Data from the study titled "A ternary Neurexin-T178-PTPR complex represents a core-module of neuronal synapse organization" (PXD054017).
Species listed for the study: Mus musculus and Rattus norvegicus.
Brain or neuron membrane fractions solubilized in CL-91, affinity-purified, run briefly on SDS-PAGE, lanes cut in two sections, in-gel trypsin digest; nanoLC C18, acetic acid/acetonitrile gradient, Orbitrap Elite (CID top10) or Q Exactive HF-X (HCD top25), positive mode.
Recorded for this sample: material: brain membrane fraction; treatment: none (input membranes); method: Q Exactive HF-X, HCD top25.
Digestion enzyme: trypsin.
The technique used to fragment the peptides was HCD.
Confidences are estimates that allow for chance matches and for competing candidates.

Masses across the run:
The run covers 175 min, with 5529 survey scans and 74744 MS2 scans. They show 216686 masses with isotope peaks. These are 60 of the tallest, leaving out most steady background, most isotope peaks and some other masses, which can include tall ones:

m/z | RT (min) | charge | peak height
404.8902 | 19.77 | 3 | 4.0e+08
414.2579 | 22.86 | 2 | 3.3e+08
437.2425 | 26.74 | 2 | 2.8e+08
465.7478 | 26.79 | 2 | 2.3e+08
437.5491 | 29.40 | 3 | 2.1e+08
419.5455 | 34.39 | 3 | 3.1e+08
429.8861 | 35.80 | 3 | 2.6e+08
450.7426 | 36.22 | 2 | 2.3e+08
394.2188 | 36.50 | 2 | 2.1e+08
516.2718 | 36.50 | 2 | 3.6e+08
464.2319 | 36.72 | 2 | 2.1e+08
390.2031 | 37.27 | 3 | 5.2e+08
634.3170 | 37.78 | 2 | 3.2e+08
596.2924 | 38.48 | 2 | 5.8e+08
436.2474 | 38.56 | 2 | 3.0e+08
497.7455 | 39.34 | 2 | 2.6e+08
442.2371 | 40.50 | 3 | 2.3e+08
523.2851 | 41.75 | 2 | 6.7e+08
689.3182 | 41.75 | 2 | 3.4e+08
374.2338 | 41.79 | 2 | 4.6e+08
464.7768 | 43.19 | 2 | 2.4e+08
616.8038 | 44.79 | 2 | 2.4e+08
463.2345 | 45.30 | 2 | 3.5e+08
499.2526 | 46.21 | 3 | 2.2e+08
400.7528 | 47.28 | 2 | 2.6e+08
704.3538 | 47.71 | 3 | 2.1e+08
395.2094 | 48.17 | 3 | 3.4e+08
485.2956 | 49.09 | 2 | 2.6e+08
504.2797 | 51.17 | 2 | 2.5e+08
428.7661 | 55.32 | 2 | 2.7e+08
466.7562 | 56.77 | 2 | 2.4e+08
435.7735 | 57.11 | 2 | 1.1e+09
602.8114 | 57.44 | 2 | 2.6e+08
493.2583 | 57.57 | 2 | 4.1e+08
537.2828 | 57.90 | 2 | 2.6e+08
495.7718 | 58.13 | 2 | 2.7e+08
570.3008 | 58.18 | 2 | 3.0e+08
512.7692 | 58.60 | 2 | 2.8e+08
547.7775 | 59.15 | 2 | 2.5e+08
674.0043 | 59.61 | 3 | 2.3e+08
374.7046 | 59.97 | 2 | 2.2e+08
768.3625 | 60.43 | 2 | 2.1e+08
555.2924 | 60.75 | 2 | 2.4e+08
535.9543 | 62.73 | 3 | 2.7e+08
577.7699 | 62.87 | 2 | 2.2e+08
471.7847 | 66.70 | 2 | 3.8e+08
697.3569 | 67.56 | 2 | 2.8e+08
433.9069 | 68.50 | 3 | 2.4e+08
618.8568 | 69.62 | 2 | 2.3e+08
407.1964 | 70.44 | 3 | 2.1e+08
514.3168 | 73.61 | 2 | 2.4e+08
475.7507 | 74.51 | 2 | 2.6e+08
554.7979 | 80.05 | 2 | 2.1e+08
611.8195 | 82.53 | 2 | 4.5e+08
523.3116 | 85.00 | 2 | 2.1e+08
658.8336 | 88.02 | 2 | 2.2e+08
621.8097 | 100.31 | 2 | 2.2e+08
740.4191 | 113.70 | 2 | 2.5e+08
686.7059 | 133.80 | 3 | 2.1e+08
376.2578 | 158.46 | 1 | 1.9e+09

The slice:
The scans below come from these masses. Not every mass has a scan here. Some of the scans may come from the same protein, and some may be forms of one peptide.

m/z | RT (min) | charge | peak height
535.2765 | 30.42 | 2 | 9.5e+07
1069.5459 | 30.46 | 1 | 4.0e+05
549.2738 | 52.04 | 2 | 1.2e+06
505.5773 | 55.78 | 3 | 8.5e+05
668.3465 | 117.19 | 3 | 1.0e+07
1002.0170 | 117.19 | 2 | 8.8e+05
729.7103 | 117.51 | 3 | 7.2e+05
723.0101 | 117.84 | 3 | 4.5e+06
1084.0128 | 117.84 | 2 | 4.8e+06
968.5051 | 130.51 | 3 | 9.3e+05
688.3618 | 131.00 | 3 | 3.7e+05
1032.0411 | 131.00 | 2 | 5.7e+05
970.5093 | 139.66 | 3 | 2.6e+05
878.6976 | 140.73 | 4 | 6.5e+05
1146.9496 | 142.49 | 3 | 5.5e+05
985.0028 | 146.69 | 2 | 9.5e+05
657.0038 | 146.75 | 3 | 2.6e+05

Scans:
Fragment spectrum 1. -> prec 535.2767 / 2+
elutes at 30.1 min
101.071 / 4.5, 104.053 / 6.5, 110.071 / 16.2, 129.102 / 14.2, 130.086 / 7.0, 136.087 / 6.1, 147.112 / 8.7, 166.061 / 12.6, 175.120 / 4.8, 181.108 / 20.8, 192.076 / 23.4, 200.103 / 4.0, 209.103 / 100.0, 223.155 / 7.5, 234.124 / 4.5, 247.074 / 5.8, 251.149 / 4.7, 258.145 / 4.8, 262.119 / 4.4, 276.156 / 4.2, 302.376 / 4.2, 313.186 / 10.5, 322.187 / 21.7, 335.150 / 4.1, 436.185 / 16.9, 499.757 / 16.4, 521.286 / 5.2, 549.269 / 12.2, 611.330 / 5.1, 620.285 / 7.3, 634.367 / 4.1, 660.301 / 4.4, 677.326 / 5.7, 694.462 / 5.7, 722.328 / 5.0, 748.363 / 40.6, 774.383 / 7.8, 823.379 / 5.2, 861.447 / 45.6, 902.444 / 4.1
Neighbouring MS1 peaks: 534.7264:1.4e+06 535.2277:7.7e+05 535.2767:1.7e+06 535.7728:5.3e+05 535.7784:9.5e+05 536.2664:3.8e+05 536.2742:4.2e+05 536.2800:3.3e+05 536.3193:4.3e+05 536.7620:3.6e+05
Best match: AHIAQLC(+57.02)EK
Match probability: 99%
Source protein: Clathrin heavy chain 1 (Cltc, Q68FD5)
Assignments:
* 209.103 = b2
* 861.447 = y7
* 748.363 = y6
* 322.187 = b3
* 181.108 = a2
* 436.185 = y3
* 499.757 = y8++
* 110.071 = Imm-H
* 129.102 = y1-H2O
* 549.269 = y4
* 313.186 = int(IAQ)
* 147.112 = y1
* 223.155 = int(HI-CO)
* 130.086 = y1-NH3
* 677.326 = y5
* 521.286 = b5
* 258.145 = y2-H2O
* 251.149 = int(HI)
* 101.071 = Imm-Q
* 660.301 = y5-NH3
* 276.156 = y2
* 634.367 = b6
* 200.103 = int(AQ)

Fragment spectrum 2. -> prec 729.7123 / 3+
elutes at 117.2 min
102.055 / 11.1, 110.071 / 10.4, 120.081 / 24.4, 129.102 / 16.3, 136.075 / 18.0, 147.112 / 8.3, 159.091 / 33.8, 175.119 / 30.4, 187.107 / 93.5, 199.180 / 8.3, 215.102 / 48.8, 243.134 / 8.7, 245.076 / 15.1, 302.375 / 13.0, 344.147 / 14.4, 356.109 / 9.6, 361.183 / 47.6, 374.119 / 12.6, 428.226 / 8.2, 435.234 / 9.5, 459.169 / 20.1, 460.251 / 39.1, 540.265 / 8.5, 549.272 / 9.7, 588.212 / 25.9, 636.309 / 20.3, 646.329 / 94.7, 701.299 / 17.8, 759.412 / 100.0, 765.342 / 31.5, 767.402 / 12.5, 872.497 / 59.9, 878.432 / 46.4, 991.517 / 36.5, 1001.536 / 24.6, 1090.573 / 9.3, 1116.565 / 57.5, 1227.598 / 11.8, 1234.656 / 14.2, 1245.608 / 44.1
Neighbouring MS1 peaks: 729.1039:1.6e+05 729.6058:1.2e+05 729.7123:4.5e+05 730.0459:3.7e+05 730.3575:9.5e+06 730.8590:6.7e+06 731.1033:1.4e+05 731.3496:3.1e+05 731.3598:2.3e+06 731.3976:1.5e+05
Best match: (+27.99)-RKDPELWGSVLLESNPYR
Match probability: 60%
Lower-ranked matches: RK(+27.99)DPELWGSVLLESNPYR, probability 10%
Too few site-determining ions to place the modification firmly.
Source protein: Clathrin heavy chain 1 (Cltc, Q68FD5), if the peptide is right
Assignments for the leading candidate:
* 646.329 = b11-H2O++
* 878.432 = y7
* 991.517 = y8
* 159.091 = Imm-W
* 765.342 = y6
* 175.119 = y1
* 636.309 = y5
* 136.075 = Imm-Y
* 1234.656 = y11
* 767.402 = b6
* 102.055 = Imm-E
* 549.272 = y4
* 435.234 = y3
* 1090.573 = y9
* 540.265 = b9-H2O++
* 428.226 = b3

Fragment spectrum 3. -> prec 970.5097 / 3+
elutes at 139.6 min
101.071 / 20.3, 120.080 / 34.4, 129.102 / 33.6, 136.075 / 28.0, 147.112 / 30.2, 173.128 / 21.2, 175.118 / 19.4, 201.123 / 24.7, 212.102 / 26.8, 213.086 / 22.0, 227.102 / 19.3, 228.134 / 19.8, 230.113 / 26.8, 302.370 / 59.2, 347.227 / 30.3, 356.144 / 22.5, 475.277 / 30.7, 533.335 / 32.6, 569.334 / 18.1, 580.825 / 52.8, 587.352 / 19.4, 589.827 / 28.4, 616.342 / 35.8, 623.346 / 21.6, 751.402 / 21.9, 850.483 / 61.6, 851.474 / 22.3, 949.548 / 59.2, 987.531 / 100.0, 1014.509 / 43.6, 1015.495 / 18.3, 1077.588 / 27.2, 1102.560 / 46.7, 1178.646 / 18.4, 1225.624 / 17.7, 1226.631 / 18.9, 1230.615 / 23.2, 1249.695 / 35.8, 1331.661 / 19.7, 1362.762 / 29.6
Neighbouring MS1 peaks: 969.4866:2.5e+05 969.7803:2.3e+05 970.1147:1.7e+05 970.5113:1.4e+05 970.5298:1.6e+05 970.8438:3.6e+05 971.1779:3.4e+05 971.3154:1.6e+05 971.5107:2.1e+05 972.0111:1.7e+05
Best match: (+27.99)-RPLIDQVVQTALSETQDPEEVSVTVK
Match probability: 60%
Source protein: Clathrin heavy chain 1 (Cltc, Q68FD5), if the peptide is right
Assignments:
* 987.531 = y9
* 850.483 = b7
* 949.548 = b8
* 580.825 = b10-H2O++
* 1102.560 = y10
* 616.342 = b11-H2O++
* 1249.695 = b11
* 129.102 = y1-H2O
* 533.335 = y5
* 475.277 = b8++
* 347.227 = y3
* 147.112 = y1
* 1362.762 = b12
* 589.827 = b10++
* 1077.588 = b9
* 212.102 = int(QT-H2O)
* 230.113 = int(QT)
* 201.123 = int(LS)
* 1230.615 = y11
* 356.144 = int(PEE)
* 851.474 = b7 isotope
* 213.086 = int(DP)
* 751.402 = b6
* 623.346 = b5
* 173.128 = int(LS-CO)
* 101.071 = Imm-Q
* 228.134 = int(QV)
* 1331.661 = y12
* 227.102 = int(PE)
* 1178.646 = b10

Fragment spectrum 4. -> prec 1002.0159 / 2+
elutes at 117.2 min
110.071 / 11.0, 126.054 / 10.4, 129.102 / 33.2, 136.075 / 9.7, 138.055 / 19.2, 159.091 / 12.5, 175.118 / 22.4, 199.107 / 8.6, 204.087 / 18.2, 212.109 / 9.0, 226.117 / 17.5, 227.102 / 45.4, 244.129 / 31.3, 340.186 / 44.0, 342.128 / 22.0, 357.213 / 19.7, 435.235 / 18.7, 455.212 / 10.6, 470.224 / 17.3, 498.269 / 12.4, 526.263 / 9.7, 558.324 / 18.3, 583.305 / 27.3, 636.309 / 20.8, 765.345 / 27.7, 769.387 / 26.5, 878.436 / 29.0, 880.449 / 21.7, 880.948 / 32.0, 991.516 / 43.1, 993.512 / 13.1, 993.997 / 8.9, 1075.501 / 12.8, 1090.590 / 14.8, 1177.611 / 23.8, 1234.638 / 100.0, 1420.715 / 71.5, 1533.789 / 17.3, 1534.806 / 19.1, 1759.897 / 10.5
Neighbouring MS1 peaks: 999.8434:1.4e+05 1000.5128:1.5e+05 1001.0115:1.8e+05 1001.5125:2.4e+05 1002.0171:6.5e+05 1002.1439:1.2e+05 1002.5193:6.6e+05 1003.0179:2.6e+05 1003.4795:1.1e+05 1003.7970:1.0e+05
Best match: KDPELWGSVLLESNPYR
Match probability: 99%
Source protein: Clathrin heavy chain 1 (Cltc, Q68FD5)
Assignments:
* 1234.638 = y11
* 1420.715 = y12
* 227.102 = b2-NH3
* 340.186 = int(PEL)
* 991.516 = y8
* 880.948 = y15++ isotope
* 244.129 = b2
* 878.436 = y7
* 765.345 = y6
* 583.305 = b5
* 769.387 = b6
* 1177.611 = y10
* 175.118 = y1
* 342.128 = int(DPE)
* 880.449 = y15++
* 636.309 = y5
* 357.213 = int(GSVL)
* 1534.806 = y13 isotope
* 435.235 = y3
* 226.117 = b2-H2O
* 470.224 = b4
* 1533.789 = y13
* 1090.590 = y9
* 993.512 = p-NH3++
* 159.091 = Imm-W
* 455.212 = int(DPEL)
* 1759.897 = y15
* 136.075 = Imm-Y
* 526.263 = int(PELW)
* 993.997 = p-NH3++ isotope

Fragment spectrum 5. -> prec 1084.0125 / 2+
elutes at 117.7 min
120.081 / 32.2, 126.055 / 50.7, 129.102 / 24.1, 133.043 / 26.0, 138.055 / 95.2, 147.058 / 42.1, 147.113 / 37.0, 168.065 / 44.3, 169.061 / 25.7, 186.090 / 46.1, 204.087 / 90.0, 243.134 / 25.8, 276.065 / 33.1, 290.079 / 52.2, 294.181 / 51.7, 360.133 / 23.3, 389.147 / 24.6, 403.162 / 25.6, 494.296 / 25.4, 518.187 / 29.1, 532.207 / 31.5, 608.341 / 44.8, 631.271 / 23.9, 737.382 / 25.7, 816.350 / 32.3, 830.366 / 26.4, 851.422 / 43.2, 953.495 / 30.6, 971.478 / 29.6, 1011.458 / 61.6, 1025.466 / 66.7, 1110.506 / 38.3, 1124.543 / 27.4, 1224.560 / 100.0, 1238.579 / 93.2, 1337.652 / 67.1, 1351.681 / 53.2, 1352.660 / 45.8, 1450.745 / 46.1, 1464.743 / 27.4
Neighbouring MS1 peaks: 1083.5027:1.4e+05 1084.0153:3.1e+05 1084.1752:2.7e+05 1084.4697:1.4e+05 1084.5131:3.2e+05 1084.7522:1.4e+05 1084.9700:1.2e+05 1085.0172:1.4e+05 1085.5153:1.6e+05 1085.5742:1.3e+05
Best match: GQC(+71.04)DLELINVC(+57.02)NENSLFK
Match probability: 90%
Source protein: Clathrin heavy chain 1 (Cltc, Q68FD5)
Assignments:
* 1224.560 = y10
* 1337.652 = y11
* 1011.458 = y8
* 290.079 = int(C(+71.04)D)
* 294.181 = y2
* 186.090 = b2
* 1450.745 = y12
* 608.341 = y5
* 851.422 = y7
* 1110.506 = y9
* 147.113 = y1
* 120.081 = Imm-F
* 532.207 = int(C(+71.04)DLE)
* 830.366 = b7
* 133.043 = Imm-C(cam)
* 243.134 = int(LE)
* 169.061 = b2-NH3
* 737.382 = y6
* 403.162 = int(C(+71.04)DL)
* 494.296 = y4
* 129.102 = y1-H2O
* 360.133 = b3

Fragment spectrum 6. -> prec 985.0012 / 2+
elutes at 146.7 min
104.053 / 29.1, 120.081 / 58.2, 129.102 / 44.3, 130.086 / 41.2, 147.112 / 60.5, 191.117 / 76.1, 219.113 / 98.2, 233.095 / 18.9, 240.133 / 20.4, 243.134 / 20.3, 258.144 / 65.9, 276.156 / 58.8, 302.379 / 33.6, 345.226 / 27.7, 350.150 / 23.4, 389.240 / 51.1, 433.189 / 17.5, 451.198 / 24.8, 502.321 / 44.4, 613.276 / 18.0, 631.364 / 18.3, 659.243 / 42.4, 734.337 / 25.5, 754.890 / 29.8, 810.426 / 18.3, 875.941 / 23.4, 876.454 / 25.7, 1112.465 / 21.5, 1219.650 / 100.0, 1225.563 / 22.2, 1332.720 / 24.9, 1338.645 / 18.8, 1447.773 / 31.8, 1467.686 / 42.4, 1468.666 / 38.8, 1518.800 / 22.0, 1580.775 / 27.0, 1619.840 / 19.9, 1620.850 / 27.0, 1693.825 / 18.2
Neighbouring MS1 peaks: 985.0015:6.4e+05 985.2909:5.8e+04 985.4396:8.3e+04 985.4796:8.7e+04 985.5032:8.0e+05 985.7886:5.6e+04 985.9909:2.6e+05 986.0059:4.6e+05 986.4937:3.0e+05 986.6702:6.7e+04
Best match: AFMTADLPNELIELLEK with a sodium ion in place of a proton (+21.982 Da) (unlocalised)
Match probability: 90%
Source protein: Clathrin heavy chain 1 (Cltc, Q68FD5)
Assignments:
* 219.113 = b2
* 191.117 = a2
* 258.144 = y2-H2O
* 147.112 = y1
* 276.156 = y2
* 120.081 = Imm-F
* 389.240 = y3
* 502.321 = y4
* 129.102 = y1-H2O
* 659.243 = b6
* 1467.686 = b13
* 130.086 = y1-NH3
* 1468.666 = b13 isotope
* 1447.773 = y12
* 104.053 = Imm-M
* 1620.850 = y14 isotope
* 1580.775 = b14
* 876.454 = y15++ isotope
* 451.198 = b4
* 875.941 = y15++
* 350.150 = b3
* 1225.563 = b11
* 1518.800 = y13
* 1112.465 = b10
* 243.134 = int(EL)
* 1619.840 = y14
* 233.095 = int(MT)
* 1338.645 = b12
* 631.364 = y5
* 810.426 = y14++
* 1693.825 = b15
* 433.189 = b4-H2O

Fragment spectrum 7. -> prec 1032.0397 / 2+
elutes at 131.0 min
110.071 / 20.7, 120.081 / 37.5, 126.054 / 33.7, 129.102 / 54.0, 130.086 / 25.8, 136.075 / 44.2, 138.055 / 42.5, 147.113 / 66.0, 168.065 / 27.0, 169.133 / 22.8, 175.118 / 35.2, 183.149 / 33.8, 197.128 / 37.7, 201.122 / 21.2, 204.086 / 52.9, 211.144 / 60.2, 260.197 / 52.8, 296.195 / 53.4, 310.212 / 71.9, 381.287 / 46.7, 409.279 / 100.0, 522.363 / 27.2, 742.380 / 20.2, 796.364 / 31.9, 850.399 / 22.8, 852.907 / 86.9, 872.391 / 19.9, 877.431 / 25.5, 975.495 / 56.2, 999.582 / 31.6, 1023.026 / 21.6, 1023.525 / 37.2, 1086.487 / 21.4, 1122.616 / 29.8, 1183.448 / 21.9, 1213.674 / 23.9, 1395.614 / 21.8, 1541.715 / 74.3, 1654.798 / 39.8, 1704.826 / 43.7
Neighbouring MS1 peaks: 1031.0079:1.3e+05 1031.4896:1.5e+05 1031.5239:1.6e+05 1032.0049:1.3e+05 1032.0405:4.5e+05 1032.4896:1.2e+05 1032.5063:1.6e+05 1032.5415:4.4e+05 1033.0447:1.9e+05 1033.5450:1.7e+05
Best match: LPVVIGGLLDVDC(+57.02)SEDVIK with a sodium ion in place of a proton (+21.982 Da) (unlocalised)
Match probability: 90%
Source protein: Clathrin heavy chain 1 (Cltc, Q68FD5)
Assignments:
* 409.279 = b4
* 1541.715 = y14
* 310.212 = b3
* 147.113 = y1
* 211.144 = b2
* 975.495 = y18++
* 129.102 = y1-H2O
* 296.195 = int(PVV)
* 260.197 = y2
* 381.287 = a4
* 1704.826 = b16
* 1654.798 = y15
* 197.128 = int(PV)
* 1023.525 = p-NH3++
* 183.149 = a2
* 999.582 = b10
* 522.363 = b5
* 130.086 = y1-NH3
* 877.431 = y16++
* 1213.674 = b12
* 169.133 = int(PV-CO)
* 850.399 = y7
* 1023.026 = p-H2O++

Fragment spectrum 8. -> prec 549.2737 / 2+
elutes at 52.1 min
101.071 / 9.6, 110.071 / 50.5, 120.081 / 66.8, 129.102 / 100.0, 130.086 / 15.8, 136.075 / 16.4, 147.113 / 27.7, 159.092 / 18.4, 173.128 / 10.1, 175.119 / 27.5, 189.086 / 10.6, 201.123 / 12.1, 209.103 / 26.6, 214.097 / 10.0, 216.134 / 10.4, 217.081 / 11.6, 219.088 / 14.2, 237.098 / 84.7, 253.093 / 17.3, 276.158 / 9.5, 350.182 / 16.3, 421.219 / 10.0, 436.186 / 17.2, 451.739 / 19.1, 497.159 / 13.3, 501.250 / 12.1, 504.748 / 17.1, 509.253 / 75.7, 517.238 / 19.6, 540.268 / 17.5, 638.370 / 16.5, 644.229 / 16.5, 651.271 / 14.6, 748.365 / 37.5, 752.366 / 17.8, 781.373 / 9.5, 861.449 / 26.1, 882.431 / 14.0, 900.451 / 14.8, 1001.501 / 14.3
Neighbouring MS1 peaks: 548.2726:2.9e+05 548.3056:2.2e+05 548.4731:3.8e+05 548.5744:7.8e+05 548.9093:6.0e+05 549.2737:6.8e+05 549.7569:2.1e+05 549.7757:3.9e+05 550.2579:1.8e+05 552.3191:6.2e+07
Compared with scan 1, this peptide measures about 27.99 Da heavier. Shared peaks include scan 1's y1, y2, y3, y6 and y7. Shifted by that mass: that scan's b2 to 237.098, b3 to 350.182.
Best match: (+27.99)-AHIAQLC(+57.02)EK
Match probability: 85%
Source protein: Clathrin heavy chain 1 (Cltc, Q68FD5)
Assignments:
* 129.102 = y1-H2O
* 237.098 = b2
* 110.071 = Imm-H
* 748.365 = y6
* 147.113 = y1
* 209.103 = a2
* 861.449 = y7
* 540.268 = p-H2O++
* 436.186 = y3
* 350.182 = b3
* 130.086 = y1-NH3
* 219.088 = b2-H2O
* 421.219 = b4
* 101.071 = Imm-Q
* 276.158 = y2

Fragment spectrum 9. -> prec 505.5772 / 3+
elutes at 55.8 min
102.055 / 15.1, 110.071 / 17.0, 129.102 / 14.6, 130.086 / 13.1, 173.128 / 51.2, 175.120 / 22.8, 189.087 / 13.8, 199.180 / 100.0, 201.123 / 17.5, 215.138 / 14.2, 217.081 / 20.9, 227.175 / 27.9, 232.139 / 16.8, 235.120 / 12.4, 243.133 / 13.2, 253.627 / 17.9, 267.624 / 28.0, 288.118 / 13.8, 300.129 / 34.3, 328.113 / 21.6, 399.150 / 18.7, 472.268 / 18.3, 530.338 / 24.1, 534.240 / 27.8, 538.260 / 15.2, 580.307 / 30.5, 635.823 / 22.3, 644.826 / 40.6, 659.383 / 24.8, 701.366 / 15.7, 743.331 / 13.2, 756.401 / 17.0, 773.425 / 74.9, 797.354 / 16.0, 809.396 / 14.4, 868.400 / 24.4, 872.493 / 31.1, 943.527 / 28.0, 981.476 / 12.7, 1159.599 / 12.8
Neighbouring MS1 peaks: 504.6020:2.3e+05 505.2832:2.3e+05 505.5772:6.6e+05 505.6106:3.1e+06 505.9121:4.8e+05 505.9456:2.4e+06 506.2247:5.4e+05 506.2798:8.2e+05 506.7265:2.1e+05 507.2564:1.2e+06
Best match: (+27.99)-RDPHLAC(+57.02)VAYER
Match probability: 80%
Source protein: Clathrin heavy chain 1 (Cltc, Q68FD5), if the peptide is right
Assignments:
* 300.129 = b2
* 267.624 = b4++
* 534.240 = b4
* 868.400 = y7
* 175.120 = y1
* 110.071 = Imm-H
* 797.354 = y6
* 538.260 = y4
* 102.055 = Imm-E
* 981.476 = y8

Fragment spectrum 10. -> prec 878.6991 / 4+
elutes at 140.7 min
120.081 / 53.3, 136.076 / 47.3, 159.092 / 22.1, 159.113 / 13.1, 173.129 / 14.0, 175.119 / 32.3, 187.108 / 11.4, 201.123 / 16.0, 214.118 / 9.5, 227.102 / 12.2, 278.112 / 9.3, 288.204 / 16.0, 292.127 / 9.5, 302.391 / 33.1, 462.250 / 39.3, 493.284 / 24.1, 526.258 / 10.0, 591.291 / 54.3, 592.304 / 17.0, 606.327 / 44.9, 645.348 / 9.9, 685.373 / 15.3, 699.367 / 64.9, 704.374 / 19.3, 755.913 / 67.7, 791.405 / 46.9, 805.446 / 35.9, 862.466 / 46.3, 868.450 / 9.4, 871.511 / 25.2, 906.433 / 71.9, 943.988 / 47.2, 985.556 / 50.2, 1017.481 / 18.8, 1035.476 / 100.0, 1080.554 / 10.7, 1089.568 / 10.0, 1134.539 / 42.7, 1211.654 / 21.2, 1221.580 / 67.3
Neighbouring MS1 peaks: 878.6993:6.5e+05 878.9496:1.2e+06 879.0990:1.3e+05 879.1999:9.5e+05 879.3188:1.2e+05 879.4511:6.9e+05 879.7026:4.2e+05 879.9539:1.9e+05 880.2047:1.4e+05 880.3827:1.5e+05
Best match: AVVHTHLLNPEWLVNYFGSLSVEDSLEC(+71.04)LR
Match probability: 90%
Source protein: Clathrin heavy chain 1 (Cltc, Q68FD5)
Assignments:
* 1035.476 = y8
* 906.433 = y7
* 755.913 = b13++
* 1221.580 = y10
* 699.367 = b12++
* 591.291 = y4
* 120.081 = Imm-F
* 985.556 = b9
* 136.076 = Imm-Y
* 943.988 = b16++
* 791.405 = y6
* 862.466 = b15++
* 606.327 = b11++
* 1134.539 = y9
* 462.250 = y3
* 805.446 = b14++
* 175.119 = y1
* 871.511 = b8
* 493.284 = b9++
* 159.092 = Imm-W
* 1211.654 = b11
* 704.374 = y5
* 592.304 = y4 isotope
* 201.123 = int(SL)
* 288.204 = y2
* 173.129 = int(SL-CO)
* 159.113 = int(SV-CO)
* 227.102 = int(PE)
* 187.108 = int(SV)
* 1080.554 = b19-H2O++
* 526.258 = int(PEWL)
* 1089.568 = b19++
* 645.348 = b6
* 292.127 = int(FGS)
* 214.118 = int(VN)
* 278.112 = int(NY)

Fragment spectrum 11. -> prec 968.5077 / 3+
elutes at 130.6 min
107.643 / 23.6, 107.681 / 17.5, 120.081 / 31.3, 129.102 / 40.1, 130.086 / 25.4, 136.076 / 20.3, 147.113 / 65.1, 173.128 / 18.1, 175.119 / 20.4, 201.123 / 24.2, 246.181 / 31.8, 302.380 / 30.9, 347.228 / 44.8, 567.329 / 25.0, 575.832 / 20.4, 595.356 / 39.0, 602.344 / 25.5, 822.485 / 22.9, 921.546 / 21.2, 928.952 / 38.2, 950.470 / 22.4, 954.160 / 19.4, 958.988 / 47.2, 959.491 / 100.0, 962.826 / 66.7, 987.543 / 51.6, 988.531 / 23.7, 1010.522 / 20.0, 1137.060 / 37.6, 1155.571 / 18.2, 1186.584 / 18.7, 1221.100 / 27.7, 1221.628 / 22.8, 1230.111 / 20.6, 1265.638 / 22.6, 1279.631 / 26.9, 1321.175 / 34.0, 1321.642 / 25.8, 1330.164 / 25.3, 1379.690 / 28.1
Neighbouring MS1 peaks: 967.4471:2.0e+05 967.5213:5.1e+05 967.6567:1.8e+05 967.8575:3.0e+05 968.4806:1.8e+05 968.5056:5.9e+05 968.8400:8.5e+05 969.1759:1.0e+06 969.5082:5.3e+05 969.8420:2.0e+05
Best match: RPLIDQVVQTALSETQDPEEVSVTVK and a sodium ion in place of a proton (+21.982 Da), position not fixed by the fragments
Match probability: 40%
Source protein: Clathrin heavy chain 1 (Cltc, Q68FD5), if the peptide is right
Assignments:
* 959.491 = b17++ isotope
* 962.826 = p-NH3+++
* 147.113 = y1
* 987.543 = y9
* 958.988 = b17++
* 347.228 = y3
* 129.102 = y1-H2O
* 595.356 = b5
* 246.181 = y2
* 1221.100 = b22-NH3++
* 602.344 = b11-H2O++
* 130.086 = y1-NH3
* 201.123 = int(LS)
* 988.531 = y9 isotope
* 822.485 = b7
* 950.470 = b17-NH3++
* 921.546 = b8
* 575.832 = b10++
* 175.119 = b3-H2O++
* 173.128 = int(LS-CO)

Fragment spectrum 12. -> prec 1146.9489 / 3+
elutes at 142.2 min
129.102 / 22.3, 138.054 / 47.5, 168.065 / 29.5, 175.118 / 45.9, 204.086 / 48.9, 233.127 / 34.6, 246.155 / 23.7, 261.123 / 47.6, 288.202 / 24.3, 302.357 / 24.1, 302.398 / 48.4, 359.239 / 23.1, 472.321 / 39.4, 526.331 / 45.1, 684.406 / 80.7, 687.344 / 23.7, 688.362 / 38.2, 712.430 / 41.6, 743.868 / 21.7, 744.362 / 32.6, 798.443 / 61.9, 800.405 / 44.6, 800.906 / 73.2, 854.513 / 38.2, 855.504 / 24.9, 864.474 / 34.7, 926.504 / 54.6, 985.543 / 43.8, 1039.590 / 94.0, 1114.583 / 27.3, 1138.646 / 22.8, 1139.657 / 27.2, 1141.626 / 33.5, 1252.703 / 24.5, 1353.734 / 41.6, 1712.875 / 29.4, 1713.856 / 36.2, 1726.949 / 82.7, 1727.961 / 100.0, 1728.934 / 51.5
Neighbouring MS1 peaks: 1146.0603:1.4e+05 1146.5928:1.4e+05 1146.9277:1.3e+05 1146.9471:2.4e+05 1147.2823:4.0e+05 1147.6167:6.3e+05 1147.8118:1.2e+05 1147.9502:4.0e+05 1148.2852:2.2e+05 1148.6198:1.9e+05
Best match: KGQVLSVC(+71.04)VEEENIIPYITNVLQNPDLALR
Match probability: 70%
Source protein: Clathrin heavy chain 1 (Cltc, Q68FD5), if the peptide is right
Assignments:
* 1727.961 = y15 isotope
* 1039.590 = y9
* 1726.949 = y15
* 684.406 = y6
* 800.906 = b14++ isotope
* 798.443 = y7
* 926.504 = y8
* 261.123 = int(PY)
* 175.118 = y1
* 526.331 = b5
* 800.405 = b14++
* 985.543 = b9
* 712.430 = b7
* 1353.734 = y12
* 472.321 = y4
* 688.362 = int(PYITNV)
* 1713.856 = b15 isotope
* 233.127 = int(PY-CO)
* 744.362 = b13++ isotope
* 1712.875 = b15
* 1114.583 = b10
* 1139.657 = y10 isotope
* 1252.703 = y11
* 288.202 = y2
* 359.239 = y3
* 1138.646 = y10
* 743.868 = b13++

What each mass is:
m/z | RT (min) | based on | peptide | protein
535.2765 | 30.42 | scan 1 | AHIAQLC(+57.02)EK | Cltc
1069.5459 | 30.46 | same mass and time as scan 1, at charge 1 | AHIAQLC(+57.02)EK | Cltc
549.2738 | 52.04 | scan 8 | (+27.99)-AHIAQLC(+57.02)EK | Cltc
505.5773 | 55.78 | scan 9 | (+27.99)-RDPHLAC(+57.02)VAYER (uncertain) | Cltc, if the peptide is right
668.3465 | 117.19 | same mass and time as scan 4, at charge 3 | KDPELWGSVLLESNPYR | Cltc
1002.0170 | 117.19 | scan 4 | KDPELWGSVLLESNPYR | Cltc
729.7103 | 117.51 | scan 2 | (+27.99)-RKDPELWGSVLLESNPYR (uncertain) | Cltc, if the peptide is right
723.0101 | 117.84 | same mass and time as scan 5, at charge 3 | GQC(+71.04)DLELINVC(+57.02)NENSLFK | Cltc
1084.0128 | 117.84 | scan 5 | GQC(+71.04)DLELINVC(+57.02)NENSLFK | Cltc
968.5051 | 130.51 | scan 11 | RPLIDQVVQTALSETQDPEEVSVTVK with a sodium ion in place of a proton (+21.982 Da); the site is not settled (only a guess) | Cltc, if the peptide is right
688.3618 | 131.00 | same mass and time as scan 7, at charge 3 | LPVVIGGLLDVDC(+57.02)SEDVIK + a sodium ion in place of a proton (+21.982 Da) (site open) | Cltc
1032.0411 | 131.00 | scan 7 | LPVVIGGLLDVDC(+57.02)SEDVIK, carrying a sodium ion in place of a proton (+21.982 Da) at an undetermined site | Cltc
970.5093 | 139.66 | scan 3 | (+27.99)-RPLIDQVVQTALSETQDPEEVSVTVK (uncertain) | Cltc, if the peptide is right
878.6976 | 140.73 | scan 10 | AVVHTHLLNPEWLVNYFGSLSVEDSLEC(+71.04)LR | Cltc
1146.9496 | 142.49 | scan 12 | KGQVLSVC(+71.04)VEEENIIPYITNVLQNPDLALR (uncertain) | Cltc, if the peptide is right
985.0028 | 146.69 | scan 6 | AFMTADLPNELIELLEK, carrying a sodium ion in place of a proton (+21.982 Da) at an undetermined site | Cltc
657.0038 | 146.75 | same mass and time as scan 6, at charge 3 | AFMTADLPNELIELLEK, carrying a sodium ion in place of a proton (+21.982 Da) at an undetermined site | Cltc

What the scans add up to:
- Scans 1, 4, 5, 6, 7, 8 and 10: 6 peptides of Clathrin heavy chain 1 (Cltc, Q68FD5). These scans cover residues 611-619, 639-668, 812-830, 924-941, 951-967 and 994-1010 of its 1675 residues. Scans 2, 3, 9, 11 and 12 may belong here too.